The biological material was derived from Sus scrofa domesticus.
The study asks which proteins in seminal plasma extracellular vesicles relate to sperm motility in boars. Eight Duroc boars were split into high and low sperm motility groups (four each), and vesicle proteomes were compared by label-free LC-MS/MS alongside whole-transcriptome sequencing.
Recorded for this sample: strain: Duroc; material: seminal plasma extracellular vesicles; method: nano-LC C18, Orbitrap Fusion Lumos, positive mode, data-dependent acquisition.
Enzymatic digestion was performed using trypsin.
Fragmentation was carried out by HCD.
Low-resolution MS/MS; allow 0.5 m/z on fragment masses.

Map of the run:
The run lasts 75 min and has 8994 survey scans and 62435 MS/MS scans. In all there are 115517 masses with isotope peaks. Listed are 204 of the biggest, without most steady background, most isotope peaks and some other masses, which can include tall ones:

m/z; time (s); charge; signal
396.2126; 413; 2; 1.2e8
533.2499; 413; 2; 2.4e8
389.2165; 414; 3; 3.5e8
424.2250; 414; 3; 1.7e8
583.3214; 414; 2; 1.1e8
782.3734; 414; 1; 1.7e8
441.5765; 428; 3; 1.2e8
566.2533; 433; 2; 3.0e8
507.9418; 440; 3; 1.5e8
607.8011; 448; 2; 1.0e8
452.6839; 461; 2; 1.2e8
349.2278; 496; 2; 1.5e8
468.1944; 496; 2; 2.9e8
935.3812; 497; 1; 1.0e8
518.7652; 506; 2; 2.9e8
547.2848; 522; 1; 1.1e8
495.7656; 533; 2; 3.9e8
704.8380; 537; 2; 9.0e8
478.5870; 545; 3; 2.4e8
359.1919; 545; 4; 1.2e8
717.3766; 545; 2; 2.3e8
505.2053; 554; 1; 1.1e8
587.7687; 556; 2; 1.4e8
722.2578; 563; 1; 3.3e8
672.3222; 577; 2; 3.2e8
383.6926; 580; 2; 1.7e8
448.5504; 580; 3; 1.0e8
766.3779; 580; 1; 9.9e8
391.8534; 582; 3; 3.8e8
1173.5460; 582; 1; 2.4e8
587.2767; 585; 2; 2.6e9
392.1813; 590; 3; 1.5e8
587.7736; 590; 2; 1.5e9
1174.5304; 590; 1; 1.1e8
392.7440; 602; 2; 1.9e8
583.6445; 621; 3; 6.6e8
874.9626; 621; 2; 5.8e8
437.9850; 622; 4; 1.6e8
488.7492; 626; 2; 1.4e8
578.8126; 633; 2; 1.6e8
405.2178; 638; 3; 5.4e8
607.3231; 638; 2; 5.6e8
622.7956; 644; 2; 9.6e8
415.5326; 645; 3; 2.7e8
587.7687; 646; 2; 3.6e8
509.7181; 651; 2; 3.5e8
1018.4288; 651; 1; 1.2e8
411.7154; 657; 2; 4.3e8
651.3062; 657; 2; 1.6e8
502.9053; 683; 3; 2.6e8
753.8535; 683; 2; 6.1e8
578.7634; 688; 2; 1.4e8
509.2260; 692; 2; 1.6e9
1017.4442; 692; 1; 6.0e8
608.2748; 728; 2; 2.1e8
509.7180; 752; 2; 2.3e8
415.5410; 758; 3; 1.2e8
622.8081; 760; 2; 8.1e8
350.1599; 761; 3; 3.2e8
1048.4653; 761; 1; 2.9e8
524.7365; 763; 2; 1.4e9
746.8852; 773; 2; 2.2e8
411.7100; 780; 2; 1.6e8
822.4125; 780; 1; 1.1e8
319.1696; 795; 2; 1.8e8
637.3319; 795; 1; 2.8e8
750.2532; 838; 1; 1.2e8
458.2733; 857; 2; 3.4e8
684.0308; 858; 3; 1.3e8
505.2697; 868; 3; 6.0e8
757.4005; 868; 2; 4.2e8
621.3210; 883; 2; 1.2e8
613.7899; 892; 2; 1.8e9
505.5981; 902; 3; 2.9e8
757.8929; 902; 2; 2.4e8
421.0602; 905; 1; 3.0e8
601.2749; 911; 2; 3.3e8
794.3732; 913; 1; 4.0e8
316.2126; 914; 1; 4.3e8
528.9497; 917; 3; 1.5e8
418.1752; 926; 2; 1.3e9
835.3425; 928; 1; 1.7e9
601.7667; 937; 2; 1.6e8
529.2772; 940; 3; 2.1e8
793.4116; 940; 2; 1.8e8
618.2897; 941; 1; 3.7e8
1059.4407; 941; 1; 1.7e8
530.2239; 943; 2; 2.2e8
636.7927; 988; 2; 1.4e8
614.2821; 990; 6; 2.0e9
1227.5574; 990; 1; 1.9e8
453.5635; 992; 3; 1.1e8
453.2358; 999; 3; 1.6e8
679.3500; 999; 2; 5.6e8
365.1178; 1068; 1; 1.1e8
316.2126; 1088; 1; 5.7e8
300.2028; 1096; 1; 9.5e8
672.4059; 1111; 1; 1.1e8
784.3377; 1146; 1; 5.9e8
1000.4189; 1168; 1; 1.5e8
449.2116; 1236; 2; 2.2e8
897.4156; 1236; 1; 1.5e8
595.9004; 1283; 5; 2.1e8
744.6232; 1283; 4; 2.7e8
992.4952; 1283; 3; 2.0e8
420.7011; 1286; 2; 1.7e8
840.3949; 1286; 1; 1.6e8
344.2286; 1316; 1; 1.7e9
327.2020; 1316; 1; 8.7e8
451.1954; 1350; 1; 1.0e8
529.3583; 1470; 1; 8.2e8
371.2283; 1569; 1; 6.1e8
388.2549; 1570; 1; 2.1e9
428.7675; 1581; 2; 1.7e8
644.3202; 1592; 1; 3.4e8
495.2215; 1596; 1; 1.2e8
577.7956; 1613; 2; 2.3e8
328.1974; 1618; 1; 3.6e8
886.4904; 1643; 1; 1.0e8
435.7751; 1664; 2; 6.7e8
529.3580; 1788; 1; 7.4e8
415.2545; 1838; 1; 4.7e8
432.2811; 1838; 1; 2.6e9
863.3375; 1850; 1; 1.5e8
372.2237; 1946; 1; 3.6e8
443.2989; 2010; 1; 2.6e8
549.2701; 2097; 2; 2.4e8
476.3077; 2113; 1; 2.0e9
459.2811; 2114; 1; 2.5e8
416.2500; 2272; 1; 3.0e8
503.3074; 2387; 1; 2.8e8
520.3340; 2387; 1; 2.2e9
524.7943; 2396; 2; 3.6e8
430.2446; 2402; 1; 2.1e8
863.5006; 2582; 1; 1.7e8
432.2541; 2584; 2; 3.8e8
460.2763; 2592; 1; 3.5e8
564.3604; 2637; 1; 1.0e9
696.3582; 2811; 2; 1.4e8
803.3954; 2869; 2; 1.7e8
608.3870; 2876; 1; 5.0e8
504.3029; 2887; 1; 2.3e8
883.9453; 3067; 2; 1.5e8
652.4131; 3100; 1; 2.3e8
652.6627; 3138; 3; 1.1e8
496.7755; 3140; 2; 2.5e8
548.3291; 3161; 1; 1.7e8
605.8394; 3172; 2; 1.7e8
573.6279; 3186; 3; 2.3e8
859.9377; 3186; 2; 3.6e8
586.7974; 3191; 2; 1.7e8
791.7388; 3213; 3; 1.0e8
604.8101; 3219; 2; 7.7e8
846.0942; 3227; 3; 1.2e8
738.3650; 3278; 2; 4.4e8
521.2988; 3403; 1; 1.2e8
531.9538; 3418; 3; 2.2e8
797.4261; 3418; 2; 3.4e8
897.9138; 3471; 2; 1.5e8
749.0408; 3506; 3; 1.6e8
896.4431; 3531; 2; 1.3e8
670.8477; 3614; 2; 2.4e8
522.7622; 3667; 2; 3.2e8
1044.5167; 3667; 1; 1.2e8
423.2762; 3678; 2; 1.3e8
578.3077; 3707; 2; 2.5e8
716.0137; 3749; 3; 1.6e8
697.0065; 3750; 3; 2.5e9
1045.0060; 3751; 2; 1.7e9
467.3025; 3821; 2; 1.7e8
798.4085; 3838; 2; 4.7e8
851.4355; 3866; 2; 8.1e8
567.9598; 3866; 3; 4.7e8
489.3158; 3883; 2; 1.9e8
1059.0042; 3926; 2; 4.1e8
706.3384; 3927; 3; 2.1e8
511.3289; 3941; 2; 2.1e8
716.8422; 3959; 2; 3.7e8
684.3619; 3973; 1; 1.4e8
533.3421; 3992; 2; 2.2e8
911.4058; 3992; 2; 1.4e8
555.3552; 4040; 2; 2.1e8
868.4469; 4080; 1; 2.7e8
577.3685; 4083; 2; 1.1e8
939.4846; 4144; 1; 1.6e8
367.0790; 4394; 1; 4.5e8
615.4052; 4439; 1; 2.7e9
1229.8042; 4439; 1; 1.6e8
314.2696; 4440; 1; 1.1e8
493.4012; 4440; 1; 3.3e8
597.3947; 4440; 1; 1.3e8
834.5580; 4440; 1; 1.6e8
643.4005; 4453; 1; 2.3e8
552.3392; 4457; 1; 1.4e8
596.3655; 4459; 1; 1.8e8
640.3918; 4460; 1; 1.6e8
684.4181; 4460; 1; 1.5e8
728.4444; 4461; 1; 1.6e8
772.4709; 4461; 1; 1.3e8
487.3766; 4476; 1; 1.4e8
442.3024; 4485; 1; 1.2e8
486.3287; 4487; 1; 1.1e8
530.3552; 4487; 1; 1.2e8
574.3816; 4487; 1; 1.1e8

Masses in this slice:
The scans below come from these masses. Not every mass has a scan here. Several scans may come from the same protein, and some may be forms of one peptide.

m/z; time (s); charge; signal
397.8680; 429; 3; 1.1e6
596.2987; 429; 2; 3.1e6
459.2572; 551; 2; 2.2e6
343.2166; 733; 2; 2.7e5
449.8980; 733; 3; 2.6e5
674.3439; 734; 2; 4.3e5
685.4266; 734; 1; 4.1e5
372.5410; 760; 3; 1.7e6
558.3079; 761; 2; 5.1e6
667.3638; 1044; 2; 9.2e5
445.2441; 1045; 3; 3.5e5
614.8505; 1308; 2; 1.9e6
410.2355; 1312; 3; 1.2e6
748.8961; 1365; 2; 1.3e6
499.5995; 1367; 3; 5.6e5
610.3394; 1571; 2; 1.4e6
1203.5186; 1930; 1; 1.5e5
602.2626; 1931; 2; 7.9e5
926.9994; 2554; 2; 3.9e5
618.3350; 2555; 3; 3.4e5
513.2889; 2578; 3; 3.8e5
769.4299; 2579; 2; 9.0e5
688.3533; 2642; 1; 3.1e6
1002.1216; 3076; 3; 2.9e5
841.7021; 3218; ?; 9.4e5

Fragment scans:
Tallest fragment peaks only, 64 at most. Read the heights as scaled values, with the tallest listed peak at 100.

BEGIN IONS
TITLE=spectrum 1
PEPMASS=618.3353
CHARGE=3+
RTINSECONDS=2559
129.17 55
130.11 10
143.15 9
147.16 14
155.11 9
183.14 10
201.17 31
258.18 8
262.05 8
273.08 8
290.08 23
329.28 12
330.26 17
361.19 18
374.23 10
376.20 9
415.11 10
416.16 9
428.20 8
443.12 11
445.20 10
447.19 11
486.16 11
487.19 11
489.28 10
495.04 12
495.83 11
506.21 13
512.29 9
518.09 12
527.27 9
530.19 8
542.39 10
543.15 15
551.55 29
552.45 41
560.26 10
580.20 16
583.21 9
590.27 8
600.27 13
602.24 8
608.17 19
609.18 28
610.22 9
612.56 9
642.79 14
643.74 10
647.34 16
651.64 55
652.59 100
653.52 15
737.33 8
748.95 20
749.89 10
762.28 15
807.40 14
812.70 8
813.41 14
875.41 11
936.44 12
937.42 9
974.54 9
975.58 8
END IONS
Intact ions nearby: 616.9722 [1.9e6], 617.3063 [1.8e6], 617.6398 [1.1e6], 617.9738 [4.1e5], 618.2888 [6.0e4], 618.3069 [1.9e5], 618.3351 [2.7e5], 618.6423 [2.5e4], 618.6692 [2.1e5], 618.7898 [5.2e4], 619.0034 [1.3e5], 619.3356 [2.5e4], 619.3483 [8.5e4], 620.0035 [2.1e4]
Fragment matches: y1-H2O at 129.17, a2 at 201.17, y13^2 at 748.95, y15^3 at 580.20, y6 or b11^2 at 647.34, y1 at 147.16, y7 at 807.40, y14^2 at 813.41, y10^2 at 600.27, a3 at 329.28, y8 at 936.44, y11^3 at 443.12, y4 at 489.28, y5-H2O or y14^3 at 542.39, y5 at 560.26, b5 at 527.27, y8 M+1 at 937.42, y3 at 376.20, prec-H2O^3 at 612.56, y2-NH3 at 258.18, b4 at 428.20
Top hit: DLKAVKYVEC(cam)SALTQK
Reliability: 0.99
Competing matches: none found
Protein: Cell division control protein 42 homolog (CDC42, Q007T2)

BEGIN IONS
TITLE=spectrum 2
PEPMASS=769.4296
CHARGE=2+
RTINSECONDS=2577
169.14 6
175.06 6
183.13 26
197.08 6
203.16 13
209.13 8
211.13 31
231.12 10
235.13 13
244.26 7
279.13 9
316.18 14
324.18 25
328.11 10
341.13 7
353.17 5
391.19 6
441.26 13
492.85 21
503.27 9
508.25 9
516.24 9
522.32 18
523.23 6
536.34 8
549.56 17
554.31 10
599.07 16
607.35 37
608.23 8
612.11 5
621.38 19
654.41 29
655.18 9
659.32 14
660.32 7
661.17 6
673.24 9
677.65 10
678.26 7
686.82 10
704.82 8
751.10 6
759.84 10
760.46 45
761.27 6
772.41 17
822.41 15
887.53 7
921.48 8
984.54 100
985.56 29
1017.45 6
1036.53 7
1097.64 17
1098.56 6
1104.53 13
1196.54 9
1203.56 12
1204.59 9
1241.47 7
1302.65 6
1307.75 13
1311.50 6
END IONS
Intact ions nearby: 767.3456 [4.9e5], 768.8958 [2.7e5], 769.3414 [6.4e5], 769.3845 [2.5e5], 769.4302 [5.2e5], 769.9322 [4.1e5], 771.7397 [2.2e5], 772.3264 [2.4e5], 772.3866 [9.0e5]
Fragment matches: y8 at 984.54, prec-H2O^2 at 760.46, y8 M+1 at 985.56, y11^2 at 654.41, y8^2 at 492.85, y4 at 522.32, y6 at 772.41, y9^2 at 549.56, y9 at 1097.64, y5 at 659.32, a2 at 203.16, y11 at 1307.75, b4 at 441.26, b2 at 231.12, b5 at 554.31, b3 at 328.11, b5-H2O at 536.34, y5 M+1 at 660.32, y7 at 887.53, y4 M+1 at 523.23, y1 at 175.06, y9 M+1 at 1098.56
Top hit: TEPILPDIHPLHR
Reliability: 0.99
Competing matches: none found
Protein: ADAM metallopeptidase domain 7 (A0A8D1X8J8)

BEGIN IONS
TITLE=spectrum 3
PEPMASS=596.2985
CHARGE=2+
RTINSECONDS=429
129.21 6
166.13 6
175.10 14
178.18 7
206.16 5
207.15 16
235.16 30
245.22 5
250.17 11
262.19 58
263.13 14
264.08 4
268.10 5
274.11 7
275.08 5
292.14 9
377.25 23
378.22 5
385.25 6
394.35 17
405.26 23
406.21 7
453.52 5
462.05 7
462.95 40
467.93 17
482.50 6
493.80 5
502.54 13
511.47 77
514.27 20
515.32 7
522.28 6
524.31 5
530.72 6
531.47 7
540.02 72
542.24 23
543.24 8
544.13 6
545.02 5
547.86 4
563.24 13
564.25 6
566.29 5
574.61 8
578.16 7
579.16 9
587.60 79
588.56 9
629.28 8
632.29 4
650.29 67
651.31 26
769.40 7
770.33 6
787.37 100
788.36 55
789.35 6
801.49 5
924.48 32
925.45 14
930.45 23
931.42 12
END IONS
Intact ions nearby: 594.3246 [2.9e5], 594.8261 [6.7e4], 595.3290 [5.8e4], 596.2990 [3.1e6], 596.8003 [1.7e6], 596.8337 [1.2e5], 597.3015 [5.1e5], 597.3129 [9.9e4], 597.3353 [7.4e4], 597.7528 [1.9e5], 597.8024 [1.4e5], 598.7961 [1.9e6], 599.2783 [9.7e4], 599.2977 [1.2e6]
Fragment matches: y7 at 787.37, prec-H2O^2 at 587.60, y9^2 at 511.47, y10^2 at 540.02, y6 at 650.29, y2 at 262.19, y7 M+1 at 788.36, y8^2 at 462.95, y8 at 924.48, y6 M+1 at 651.31, b5 at 542.24, a4 at 377.25, b4 at 405.26, b9 at 930.45, a5 at 514.27, y7^2 at 394.35, y8 M+1 at 925.45, y1 at 175.10, y5 at 563.24, b9 M+1 at 931.42, b3-H2O at 250.17, b5 M+1 at 543.24, b6 at 629.28, b4 M+1 at 406.21, y7-H2O at 769.40, y5 M+1 at 564.25, y2-NH3 at 245.22, b5-H2O at 524.31, b3 at 268.10, b8 at 801.49, y6-H2O at 632.29
Top hit: LGPHHSTAESR
Reliability: 0.99
Competing matches: none found
Protein: Presenilin (A0A480YTG4)

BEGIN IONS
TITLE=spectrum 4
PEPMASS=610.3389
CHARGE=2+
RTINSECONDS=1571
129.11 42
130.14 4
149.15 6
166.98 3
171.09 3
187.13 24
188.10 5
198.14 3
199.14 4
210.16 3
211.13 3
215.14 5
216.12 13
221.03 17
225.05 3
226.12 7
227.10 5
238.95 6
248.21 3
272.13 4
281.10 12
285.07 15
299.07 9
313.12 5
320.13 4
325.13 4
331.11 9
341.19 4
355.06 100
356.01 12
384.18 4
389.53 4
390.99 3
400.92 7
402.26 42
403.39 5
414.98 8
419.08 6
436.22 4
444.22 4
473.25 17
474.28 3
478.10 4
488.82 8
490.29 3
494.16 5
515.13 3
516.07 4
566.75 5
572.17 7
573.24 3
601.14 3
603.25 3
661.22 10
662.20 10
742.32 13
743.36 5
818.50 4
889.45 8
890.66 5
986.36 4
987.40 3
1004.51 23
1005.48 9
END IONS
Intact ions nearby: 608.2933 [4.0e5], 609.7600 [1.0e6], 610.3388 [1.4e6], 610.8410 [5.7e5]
Fragment matches: y4 at 402.26, y1-H2O at 129.11, y10 at 1004.51, y5 at 473.25, y8 at 742.32, b2 at 216.12, b3 at 331.11, y10 M+1 at 1005.48, y9 at 889.45, y4 M+1 at 403.39, b3-H2O at 313.12, y11^2 at 566.75, y8 M+1 at 743.36, y4-H2O at 384.18, b4 at 478.10, b8 at 818.50, b2-NH3 at 199.14, y2 at 248.21, y5 M+1 at 474.28, b2-H2O at 198.14
Top hit: SKDFGLVAPGTK
Reliability: 0.99
Competing matches: none found
Protein: ADAM metallopeptidase domain 7 (A0A8D1X8J8)

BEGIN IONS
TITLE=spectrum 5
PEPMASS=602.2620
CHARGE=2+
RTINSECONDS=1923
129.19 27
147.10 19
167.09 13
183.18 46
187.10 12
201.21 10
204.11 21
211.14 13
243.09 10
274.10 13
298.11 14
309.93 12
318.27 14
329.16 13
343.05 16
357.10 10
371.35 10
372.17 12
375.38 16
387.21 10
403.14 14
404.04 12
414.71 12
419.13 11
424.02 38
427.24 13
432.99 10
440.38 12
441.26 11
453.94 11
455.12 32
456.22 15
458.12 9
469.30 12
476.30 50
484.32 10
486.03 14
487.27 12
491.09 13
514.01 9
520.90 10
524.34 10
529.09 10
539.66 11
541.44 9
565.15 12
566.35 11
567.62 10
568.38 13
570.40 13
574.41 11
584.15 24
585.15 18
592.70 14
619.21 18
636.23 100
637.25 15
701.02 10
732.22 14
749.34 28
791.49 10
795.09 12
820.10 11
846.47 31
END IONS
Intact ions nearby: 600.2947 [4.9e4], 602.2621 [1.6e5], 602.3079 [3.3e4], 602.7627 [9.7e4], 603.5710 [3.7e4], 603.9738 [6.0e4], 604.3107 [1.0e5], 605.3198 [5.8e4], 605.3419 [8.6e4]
Fragment matches: y6 at 636.23, y5 at 476.30, y8^2 at 424.02, b4 at 455.12, y8 at 846.47, y7 at 749.34, y2 at 204.11, y1 at 147.10, y6-NH3 at 619.21, y7^2 at 375.38, y6 M+1 at 637.25, y3 at 318.27, y2-NH3 at 187.10, y4 at 419.13, b2 at 243.09
Top hit: (pyro)-QMDPIC(cam)GTNGK
Reliability: 0.99
Competing matches: none found
Protein: Seminal plasma acrosin inhibitor A1 (P00999)

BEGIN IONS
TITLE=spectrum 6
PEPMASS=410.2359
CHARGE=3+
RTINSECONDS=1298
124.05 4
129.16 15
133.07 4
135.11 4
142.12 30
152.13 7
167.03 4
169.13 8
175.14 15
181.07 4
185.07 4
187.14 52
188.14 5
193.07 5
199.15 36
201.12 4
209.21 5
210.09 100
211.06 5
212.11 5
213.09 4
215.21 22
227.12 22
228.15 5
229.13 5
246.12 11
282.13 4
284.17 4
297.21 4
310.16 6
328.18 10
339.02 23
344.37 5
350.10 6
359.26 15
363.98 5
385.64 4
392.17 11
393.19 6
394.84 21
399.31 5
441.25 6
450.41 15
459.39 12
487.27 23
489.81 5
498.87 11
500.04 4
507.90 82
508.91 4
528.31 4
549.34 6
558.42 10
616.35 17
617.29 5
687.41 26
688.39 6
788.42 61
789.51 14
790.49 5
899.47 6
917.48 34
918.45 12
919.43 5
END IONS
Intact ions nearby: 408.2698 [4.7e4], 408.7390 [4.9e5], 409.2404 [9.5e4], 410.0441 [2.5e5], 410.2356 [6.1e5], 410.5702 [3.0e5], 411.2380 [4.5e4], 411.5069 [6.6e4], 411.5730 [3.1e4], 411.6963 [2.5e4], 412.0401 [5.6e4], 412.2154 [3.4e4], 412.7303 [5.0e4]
Fragment matches: y9^2 at 507.90, y7 at 788.42, a2 at 187.14, y8 at 917.48, y6 at 687.41, y9^3 at 339.02, y4 at 487.27, b2 at 215.21, y7^2 at 394.84, y5 at 616.35, y8-H2O^2 at 450.41, y3 at 359.26, y1 at 175.14, y7 M+1 at 789.51, y8 M+1 at 918.45, y8^2 at 459.39, y9-H2O^2 at 498.87, y2 at 246.12, y10^2 at 558.42, y8-H2O at 899.47, y6 M+1 at 688.39, b4 at 441.25, y6^2 at 344.37, y2-NH3 at 229.13, y5 M+1 at 617.29, a3 at 284.17
Top hit: ITPETAEKLAR
Reliability: 0.99
Competing matches: none found
Protein: Cell division control protein 42 homolog (CDC42, Q007T2)

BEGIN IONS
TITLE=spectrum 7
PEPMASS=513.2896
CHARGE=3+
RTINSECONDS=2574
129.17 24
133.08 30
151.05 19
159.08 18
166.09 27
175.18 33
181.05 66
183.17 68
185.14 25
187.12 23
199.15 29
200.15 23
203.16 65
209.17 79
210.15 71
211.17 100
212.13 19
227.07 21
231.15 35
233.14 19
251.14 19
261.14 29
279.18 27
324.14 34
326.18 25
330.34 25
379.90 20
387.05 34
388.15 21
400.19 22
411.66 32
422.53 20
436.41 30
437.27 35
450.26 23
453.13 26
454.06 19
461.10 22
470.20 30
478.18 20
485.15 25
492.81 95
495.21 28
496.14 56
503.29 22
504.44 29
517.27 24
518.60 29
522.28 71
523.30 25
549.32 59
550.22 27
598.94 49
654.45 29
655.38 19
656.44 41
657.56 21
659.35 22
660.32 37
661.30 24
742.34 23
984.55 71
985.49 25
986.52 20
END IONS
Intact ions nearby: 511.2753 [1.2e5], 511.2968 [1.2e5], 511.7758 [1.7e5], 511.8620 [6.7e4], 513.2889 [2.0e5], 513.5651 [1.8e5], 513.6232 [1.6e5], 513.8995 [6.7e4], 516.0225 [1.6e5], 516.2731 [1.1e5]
The same neutral mass as scan 2, in a different charge state and at about the same time. Shared peaks include that scan's b2, y1, y4, y5, y8, y8^2, y9^2 and y11^2.
Fragment matches: y8^2 at 492.81, y4 at 522.28, y8 at 984.55, a2 at 203.16, y9^2 at 549.32, b2 at 231.15, y6^2 at 387.05, y1 at 175.18, y11^2 at 654.45, y5^2 at 330.34, y8 M+1 at 985.49, y4 M+1 at 523.30, b6^2 at 326.18, y5 at 659.35
Top hit: TEPILPDIHPLHR
Reliability: 0.99
Competing matches: none found
Protein: ADAM metallopeptidase domain 7 (A0A8D1X8J8)

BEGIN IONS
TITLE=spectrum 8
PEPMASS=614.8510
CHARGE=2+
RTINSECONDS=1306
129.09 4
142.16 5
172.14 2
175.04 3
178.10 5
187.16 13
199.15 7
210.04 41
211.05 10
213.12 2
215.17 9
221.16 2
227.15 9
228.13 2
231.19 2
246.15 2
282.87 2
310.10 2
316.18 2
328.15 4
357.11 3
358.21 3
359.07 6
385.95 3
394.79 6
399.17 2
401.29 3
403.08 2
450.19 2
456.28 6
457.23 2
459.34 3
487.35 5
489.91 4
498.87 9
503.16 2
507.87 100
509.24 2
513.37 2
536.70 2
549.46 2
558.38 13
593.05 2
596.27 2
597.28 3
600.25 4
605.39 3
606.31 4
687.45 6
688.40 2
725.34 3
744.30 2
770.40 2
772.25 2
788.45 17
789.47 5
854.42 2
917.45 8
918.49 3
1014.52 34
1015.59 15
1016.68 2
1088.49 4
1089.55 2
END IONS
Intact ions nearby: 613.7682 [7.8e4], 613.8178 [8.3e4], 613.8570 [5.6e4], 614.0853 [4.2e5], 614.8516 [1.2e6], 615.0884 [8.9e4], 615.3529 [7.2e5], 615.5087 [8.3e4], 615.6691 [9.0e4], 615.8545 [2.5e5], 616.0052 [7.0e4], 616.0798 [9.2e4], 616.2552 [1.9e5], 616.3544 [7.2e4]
Same neutral mass as scan 6, at another charge and at about the same time. Shared peaks include that scan's y4, y6, y7, y7^2, y8, y8^2, y9^2 and y10^2.
Fragment matches: y9^2 at 507.87, y9 at 1014.52, y7 at 788.45, y9 M+1 at 1015.59, a2 at 187.16, y10^2 at 558.38, y9-H2O^2 at 498.87, b2 at 215.17, y8 at 917.45, y6 at 687.45, y7^2 at 394.79, y7 M+1 at 789.47, y4 at 487.35, y8^2 at 459.34, y1 at 175.04, y8 M+1 at 918.49, b7-NH3 at 725.34, y6 M+1 at 688.40, y2 at 246.15, y7-H2O at 770.40
Top hit: ITPETAEKLAR
Reliability: 0.99
Competing matches: none found
Protein: Cell division control protein 42 homolog (CDC42, Q007T2)

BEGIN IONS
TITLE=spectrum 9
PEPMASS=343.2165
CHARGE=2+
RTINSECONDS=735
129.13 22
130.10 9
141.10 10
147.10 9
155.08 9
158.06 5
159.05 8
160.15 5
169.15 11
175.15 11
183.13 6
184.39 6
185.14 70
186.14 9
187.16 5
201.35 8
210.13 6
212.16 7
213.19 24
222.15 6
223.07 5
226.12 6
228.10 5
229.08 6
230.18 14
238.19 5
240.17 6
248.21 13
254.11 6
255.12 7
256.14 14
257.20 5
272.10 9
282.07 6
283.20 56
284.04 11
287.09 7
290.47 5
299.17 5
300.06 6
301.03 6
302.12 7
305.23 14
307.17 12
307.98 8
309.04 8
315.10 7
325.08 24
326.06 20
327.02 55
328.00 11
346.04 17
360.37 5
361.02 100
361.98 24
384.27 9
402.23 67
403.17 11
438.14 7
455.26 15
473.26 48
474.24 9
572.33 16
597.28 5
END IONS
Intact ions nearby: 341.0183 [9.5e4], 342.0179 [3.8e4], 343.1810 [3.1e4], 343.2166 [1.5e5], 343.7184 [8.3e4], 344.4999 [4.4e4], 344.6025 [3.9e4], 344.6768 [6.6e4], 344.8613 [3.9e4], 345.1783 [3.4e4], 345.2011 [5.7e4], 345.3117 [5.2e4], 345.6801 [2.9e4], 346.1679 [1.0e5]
Compared with scan 4, this peptide measures about 534.24 Da lighter. Shared peaks include that scan's y2, y4 and y5.
Fragment matches: a2 at 185.14, y4 at 402.23, y5 at 473.26, b2 at 213.19, y1-H2O at 129.13, y6 at 572.33, y5-H2O at 455.26, a3 at 256.14, y3 at 305.23, y2-H2O at 230.18, y2 at 248.21, y4 M+1 at 403.17, y5 M+1 at 474.24, y1 at 147.10
Top hit: LVAPGTK
Reliability: 0.99
Competing matches: none found
Protein: ADAM metallopeptidase domain 7 (A0A8D1X8J8)

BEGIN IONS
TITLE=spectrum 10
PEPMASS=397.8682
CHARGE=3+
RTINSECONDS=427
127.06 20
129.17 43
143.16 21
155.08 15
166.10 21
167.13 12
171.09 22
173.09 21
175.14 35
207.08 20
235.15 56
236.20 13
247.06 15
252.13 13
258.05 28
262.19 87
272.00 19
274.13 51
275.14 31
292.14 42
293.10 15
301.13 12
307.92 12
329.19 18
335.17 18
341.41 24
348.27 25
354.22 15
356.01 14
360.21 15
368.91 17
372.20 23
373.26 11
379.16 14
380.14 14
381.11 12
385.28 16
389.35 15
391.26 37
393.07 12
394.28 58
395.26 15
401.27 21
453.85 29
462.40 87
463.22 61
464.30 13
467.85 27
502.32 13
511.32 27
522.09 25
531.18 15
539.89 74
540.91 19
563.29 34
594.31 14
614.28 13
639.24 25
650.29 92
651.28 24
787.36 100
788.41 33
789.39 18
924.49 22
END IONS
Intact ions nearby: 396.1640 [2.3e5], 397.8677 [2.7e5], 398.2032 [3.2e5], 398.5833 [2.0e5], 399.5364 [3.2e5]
Same neutral mass as scan 3, in a different charge state and at about the same time. Recurring here: scan 3's y2, y5, y6, y7, y7^2, y8, y9^2 and y10^2.
Fragment matches: y7 at 787.36, y6 at 650.29, y4 at 462.40, y2 at 262.19, y10^2 at 539.89, y7^2 at 394.28, y3 at 391.26, y1 at 175.14, y5 at 563.29, y7 M+1 at 788.41, y9^2 at 511.32, y6 M+1 at 651.28, b2 at 171.09, y8 at 924.49, a2 at 143.16, b8^2 at 401.27, b5^2 at 272.00
Top hit: LGPHHSTAESR
Reliability: 0.99
Competing matches: none found
Protein: Presenilin (A0A480YTG4)

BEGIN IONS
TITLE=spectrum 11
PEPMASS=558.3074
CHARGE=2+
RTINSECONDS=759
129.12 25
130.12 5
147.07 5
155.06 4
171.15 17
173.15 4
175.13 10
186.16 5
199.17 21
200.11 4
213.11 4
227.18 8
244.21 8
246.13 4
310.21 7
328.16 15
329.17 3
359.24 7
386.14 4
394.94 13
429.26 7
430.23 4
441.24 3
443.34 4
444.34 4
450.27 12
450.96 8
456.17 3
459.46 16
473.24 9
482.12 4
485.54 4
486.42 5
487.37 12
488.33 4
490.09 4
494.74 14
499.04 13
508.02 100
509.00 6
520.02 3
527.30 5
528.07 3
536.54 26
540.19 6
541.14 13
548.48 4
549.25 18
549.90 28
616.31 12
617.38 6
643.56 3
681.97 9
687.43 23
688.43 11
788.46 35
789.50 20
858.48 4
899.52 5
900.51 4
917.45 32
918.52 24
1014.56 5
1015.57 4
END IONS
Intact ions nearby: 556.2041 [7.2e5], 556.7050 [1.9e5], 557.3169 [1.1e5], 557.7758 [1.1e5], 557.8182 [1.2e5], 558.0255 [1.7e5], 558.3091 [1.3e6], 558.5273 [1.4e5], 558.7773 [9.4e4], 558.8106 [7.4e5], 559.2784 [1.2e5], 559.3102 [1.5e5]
Compared with scan 6, this peptide measures about 113.09 Da lighter. Recurring here: that scan's y4, y5, y6, y7, y7^2, y8, y8^2 and y9^2. Moved by the same mass: that scan's b4 to 328.16 (b3 here).
Fragment matches: y9^2 at 508.02, y7 at 788.46, y8 at 917.45, y8 M+1 at 918.52, y6 at 687.43, b2 at 199.17, y7 M+1 at 789.50, prec-H2O^2 at 549.25, a2 at 171.15, y8^2 at 459.46, b3 at 328.16, y7^2 at 394.94, y4 at 487.37, y8-H2O^2 at 450.27, y5 at 616.31, y6 M+1 at 688.43, y1 at 175.13, b4 at 429.26, y3 at 359.24, b3-H2O at 310.21, y5 M+1 at 617.38, y8-H2O at 899.52, y9 at 1014.56, y2 at 246.13, y9 M+1 at 1015.57, y4 M+1 at 488.33
Top hit: TPETAEKLAR
Reliability: 0.99
Competing matches: none found
Protein: Cell division control protein 42 homolog (CDC42, Q007T2)

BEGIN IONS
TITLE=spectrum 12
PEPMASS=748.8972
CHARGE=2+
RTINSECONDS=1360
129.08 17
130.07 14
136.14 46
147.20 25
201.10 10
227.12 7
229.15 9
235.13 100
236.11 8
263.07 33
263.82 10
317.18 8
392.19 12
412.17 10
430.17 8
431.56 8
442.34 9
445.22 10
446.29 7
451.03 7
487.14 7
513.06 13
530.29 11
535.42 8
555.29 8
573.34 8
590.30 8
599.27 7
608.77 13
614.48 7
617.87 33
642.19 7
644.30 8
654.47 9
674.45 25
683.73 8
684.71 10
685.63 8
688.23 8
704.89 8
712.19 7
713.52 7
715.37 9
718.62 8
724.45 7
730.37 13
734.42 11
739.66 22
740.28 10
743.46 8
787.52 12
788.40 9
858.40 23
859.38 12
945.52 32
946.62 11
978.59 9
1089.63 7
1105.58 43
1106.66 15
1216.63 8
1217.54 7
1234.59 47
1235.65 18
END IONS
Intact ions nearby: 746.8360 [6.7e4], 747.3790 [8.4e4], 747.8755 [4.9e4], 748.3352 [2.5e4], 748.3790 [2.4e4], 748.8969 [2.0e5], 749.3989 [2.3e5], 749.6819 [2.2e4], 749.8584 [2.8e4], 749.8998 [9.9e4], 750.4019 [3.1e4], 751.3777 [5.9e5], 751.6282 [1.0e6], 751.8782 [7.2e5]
Fragment matches: a2 at 235.13, y11 at 1234.59, y10 at 1105.58, y11^2 at 617.87, b2 at 263.07, y9 at 945.52, y1 at 147.20, y6 at 674.45, y8 at 858.40, prec-H2O^2 at 739.66, y11 M+1 at 1235.65, y1-H2O at 129.08, y10 M+1 at 1106.66, y7 at 787.52, y8 M+1 at 859.38, b3 at 392.19, y9 M+1 at 946.62, y4 at 445.22, y5-H2O at 555.29, y11-H2O at 1216.63, y5 at 573.34, y3 at 317.18
Top hit: YVEC(cam)SALTQKGLK
Reliability: 0.99
Competing matches: none found
Protein: Cell division control protein 42 homolog (CDC42, Q007T2)

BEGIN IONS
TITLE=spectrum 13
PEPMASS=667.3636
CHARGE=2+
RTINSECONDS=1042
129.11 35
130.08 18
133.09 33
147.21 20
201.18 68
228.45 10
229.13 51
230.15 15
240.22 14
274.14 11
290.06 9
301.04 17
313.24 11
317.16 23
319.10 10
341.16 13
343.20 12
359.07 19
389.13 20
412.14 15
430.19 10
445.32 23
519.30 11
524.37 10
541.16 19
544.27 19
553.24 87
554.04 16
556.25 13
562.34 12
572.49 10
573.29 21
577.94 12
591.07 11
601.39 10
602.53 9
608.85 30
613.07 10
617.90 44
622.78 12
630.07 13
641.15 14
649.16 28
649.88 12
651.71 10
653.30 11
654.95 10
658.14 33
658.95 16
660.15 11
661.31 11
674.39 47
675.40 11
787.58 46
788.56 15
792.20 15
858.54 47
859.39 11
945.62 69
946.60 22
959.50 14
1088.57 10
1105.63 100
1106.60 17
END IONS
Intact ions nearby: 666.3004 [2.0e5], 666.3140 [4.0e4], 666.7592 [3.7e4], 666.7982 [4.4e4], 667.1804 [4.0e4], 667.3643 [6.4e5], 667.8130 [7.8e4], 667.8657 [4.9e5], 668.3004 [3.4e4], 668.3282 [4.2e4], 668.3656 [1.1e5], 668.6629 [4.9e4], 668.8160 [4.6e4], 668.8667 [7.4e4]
Relative to scan 12, the neutral mass is about 163.07 Da lighter. Shared peaks include that scan's y4, y5, y6, y7, y8, y9, y10 and y11^2. Shifted by that mass: that scan's b3 to 229.13 (b2 here).
Fragment matches: y10 at 1105.63, y10^2 at 553.24, y9 at 945.62, a2 at 201.18, b2 at 229.13, y8 at 858.54, y6 at 674.39, y7 at 787.58, y11^2 at 617.90, y1-H2O at 129.11, prec-H2O^2 at 658.14, y3 at 317.16, y4 at 445.32, y9 M+1 at 946.60, y5 at 573.29, y1 at 147.21, b3 at 389.13, y10 M+1 at 1106.60, y7 M+1 at 788.56, a5 at 519.30, y6 M+1 at 675.40, y8 M+1 at 859.39, y10-NH3 at 1088.57
Top hit: VEC(cam)SALTQKGLK
Reliability: 0.99
Competing matches: none found
Protein: Cell division control protein 42 homolog (CDC42, Q007T2)

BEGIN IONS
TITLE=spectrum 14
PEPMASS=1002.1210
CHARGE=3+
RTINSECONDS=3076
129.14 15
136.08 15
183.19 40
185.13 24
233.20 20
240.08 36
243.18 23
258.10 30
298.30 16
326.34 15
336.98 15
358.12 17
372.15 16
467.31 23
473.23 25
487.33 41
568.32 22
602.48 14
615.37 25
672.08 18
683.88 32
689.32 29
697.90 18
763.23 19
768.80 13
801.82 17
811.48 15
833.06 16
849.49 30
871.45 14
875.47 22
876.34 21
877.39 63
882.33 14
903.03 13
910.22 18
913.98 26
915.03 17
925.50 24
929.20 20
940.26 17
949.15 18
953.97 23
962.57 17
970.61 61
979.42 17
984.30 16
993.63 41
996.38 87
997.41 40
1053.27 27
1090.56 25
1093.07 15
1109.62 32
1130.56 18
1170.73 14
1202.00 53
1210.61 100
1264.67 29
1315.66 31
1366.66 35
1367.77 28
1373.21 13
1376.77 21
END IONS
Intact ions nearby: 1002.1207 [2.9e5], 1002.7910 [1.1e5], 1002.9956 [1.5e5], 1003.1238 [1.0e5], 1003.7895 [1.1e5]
Fragment matches: y21^2 at 1210.61, y23^3 at 877.39, b21^2 at 1202.00, y17^2 at 993.63, y11 at 1366.66, y9 at 1109.62, y11^2 at 683.88, y23^2 at 1315.66, y7 at 849.49, y6 at 689.32, y11 M+1 at 1367.77, y4 at 473.23, b14^2 at 763.23, y20^2 at 1130.56, y8-NH3 at 979.42, b3-NH3 at 358.12, y19-H2O^2 at 1093.07, immonium Y at 136.08, y5 or b11^2 at 602.48, y24^2 at 1373.21
Top hit: QMDPIC(cam)GTN(deam)GKSYANPC(cam)IFC(cam)SEKGLR
Reliability: 0.90
Competing matches: none found
Protein: Seminal plasma acrosin inhibitor A1 (P00999)

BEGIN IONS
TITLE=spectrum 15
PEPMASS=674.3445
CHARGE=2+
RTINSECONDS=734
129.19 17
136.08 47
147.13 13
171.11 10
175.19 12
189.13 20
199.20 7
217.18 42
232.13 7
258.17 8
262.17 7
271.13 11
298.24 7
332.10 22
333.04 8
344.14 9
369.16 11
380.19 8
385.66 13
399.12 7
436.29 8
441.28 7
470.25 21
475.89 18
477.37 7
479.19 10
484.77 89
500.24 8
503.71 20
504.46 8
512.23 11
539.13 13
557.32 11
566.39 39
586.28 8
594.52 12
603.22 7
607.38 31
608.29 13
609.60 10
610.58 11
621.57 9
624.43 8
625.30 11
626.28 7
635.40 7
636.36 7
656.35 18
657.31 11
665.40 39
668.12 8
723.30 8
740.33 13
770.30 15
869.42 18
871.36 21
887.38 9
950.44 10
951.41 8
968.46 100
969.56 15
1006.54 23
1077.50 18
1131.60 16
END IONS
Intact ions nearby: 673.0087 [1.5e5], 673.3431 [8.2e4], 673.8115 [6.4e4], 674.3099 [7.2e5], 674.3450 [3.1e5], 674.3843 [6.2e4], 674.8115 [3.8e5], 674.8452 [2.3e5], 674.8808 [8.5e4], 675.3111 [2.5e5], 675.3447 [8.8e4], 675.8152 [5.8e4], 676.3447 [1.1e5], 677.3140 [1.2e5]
Fragment matches: prec-H2O^2 at 665.40, y5-H2O at 607.38, y8 at 1006.54, y8^2 at 503.71, y7 at 869.42, y9 at 1077.50, y6 at 740.33, y1 at 175.19, y5 at 625.30, b3 at 271.13, y4 at 512.23, b5 at 479.19, b7 at 723.30, y3 at 399.12, y2 at 262.17, y10^2 at 603.22
Top hit: AAQAHEDIIHSR
Reliability: 0.99
Competing matches: none found
Protein: Quinone oxidoreductase (CRYZ, Q0MVN8)

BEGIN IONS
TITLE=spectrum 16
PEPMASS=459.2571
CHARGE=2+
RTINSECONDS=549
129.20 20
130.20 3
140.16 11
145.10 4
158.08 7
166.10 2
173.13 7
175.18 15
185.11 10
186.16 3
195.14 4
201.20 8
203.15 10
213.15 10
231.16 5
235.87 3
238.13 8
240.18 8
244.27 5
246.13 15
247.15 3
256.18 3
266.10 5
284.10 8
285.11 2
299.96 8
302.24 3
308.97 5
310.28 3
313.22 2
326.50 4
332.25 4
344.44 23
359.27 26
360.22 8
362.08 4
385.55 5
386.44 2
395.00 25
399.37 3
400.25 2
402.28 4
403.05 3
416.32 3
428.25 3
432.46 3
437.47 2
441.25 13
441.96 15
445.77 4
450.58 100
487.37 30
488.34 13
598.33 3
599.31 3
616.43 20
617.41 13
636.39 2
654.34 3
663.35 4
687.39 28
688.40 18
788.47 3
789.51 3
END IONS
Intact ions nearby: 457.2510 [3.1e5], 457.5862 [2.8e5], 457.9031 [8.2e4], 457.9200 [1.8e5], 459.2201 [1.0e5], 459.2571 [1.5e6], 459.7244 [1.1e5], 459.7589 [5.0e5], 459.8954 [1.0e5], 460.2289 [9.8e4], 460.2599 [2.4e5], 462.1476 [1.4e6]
Against scan 11, the neutral mass is about 198.10 Da lighter. Recurring here: scan 11's y1, y2, y3, y4, y5, y6, y7 and y7^2. Shifted by that mass: scan 11's b4 to 231.16 (b2 here).
Fragment matches: prec-H2O^2 at 450.58, y4 at 487.37, y6 at 687.39, y3 at 359.27, y7^2 at 395.00, y6^2 at 344.44, y5 at 616.43, y2 at 246.13, y1 at 175.18, y4 M+1 at 488.34, b2-H2O at 213.15, a2 at 203.15, b3-H2O at 284.10, y3 M+1 at 360.22, y1-NH3 at 158.08, b2 at 231.16, y7 at 788.47, y5-H2O at 598.33, b3 at 302.24, b6-H2O at 654.34
Top hit: ETAEKLAR
Reliability: 0.99
Competing matches: none found
Protein: Cell division control protein 42 homolog (CDC42, Q007T2)

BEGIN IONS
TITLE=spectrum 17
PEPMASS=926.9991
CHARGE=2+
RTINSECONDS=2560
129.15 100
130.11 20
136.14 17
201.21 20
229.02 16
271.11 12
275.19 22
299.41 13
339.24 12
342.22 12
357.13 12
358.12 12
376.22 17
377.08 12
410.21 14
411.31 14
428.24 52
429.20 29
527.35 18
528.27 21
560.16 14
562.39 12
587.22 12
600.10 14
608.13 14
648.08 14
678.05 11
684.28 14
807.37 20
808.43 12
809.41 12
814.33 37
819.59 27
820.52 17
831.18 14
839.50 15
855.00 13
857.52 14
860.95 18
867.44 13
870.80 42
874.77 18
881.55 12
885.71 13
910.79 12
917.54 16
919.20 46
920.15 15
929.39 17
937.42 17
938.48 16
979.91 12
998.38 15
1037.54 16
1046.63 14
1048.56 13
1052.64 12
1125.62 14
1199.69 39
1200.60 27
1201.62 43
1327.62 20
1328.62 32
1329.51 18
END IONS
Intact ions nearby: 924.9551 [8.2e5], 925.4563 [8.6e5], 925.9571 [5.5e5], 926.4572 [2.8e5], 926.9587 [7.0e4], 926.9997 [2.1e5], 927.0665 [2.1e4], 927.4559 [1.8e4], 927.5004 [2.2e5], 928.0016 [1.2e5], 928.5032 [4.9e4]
Same neutral mass as scan 1, at another charge and at about the same time. Recurring here: that scan's b4, b5, y3 and y7.
Fragment matches: y1-H2O at 129.15, b4 at 428.24, y2 at 275.19, a2 at 201.21, y7 at 807.37, b5 at 527.35, y3 at 376.22, immonium Y at 136.14, b2 at 229.02, b8 at 917.54, b4-NH3 at 411.31, b4-H2O at 410.21, b9 at 1046.63, b3-H2O at 339.24, b3 at 357.13, y7 M+1 at 808.43
Top hit: DLKAVKYVEC(cam)SALTQK
Reliability: 0.99
Competing matches: none found
Protein: Cell division control protein 42 homolog (CDC42, Q007T2)

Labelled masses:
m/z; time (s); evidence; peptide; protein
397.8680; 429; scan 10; LGPHHSTAESR; Presenilin (A0A480YTG4)
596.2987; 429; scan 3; LGPHHSTAESR; Presenilin (A0A480YTG4)
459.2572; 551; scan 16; ETAEKLAR; CDC42
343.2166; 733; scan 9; LVAPGTK; ADAM metallopeptidase domain 7 (A0A8D1X8J8)
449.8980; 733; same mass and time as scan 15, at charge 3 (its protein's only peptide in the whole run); AAQAHEDIIHSR; CRYZ (rests on one peptide)
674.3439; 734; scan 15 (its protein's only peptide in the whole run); AAQAHEDIIHSR; CRYZ (rests on one peptide)
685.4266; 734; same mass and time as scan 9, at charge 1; LVAPGTK; ADAM metallopeptidase domain 7 (A0A8D1X8J8)
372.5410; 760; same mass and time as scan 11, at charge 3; TPETAEKLAR; CDC42
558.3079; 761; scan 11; TPETAEKLAR; CDC42
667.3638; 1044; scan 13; VEC(cam)SALTQKGLK; CDC42
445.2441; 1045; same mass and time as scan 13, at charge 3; VEC(cam)SALTQKGLK; CDC42
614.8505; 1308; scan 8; ITPETAEKLAR; CDC42
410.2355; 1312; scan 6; ITPETAEKLAR; CDC42
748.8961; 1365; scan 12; YVEC(cam)SALTQKGLK; CDC42
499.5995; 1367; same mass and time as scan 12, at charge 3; YVEC(cam)SALTQKGLK; CDC42
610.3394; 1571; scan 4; SKDFGLVAPGTK; ADAM metallopeptidase domain 7 (A0A8D1X8J8)
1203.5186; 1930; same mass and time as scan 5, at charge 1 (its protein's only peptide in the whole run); (pyro)-QMDPIC(cam)GTNGK; Seminal plasma acrosin inhibitor A1 (P00999) (rests on one peptide)
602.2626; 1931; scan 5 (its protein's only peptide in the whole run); (pyro)-QMDPIC(cam)GTNGK; Seminal plasma acrosin inhibitor A1 (P00999) (rests on one peptide)
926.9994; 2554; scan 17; DLKAVKYVEC(cam)SALTQK; CDC42
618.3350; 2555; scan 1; DLKAVKYVEC(cam)SALTQK; CDC42
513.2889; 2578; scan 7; TEPILPDIHPLHR; ADAM metallopeptidase domain 7 (A0A8D1X8J8)
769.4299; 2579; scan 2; TEPILPDIHPLHR; ADAM metallopeptidase domain 7 (A0A8D1X8J8)
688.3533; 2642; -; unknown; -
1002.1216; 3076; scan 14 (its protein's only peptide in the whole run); QMDPIC(cam)GTN(deam)GKSYANPC(cam)IFC(cam)SEKGLR; Seminal plasma acrosin inhibitor A1 (P00999) (rests on one peptide)
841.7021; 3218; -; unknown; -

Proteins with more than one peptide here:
- Scans 1, 6, 8, 11, 12, 13, 16 and 17: 6 peptides of Cell division control protein 42 homolog (CDC42, Q007T2). These scans cover residues 137-166 of its 191 residues.
- Scans 2, 4, 7 and 9: 3 peptides of ADAM metallopeptidase domain 7 (A0A8D1X8J8). These scans cover residues 597-608 and 724-736 of its 790 residues.
- Scans 5 and 14: 2 peptides of Seminal plasma acrosin inhibitor A1 (P00999). These scans cover residues 20-45 of its 65 residues.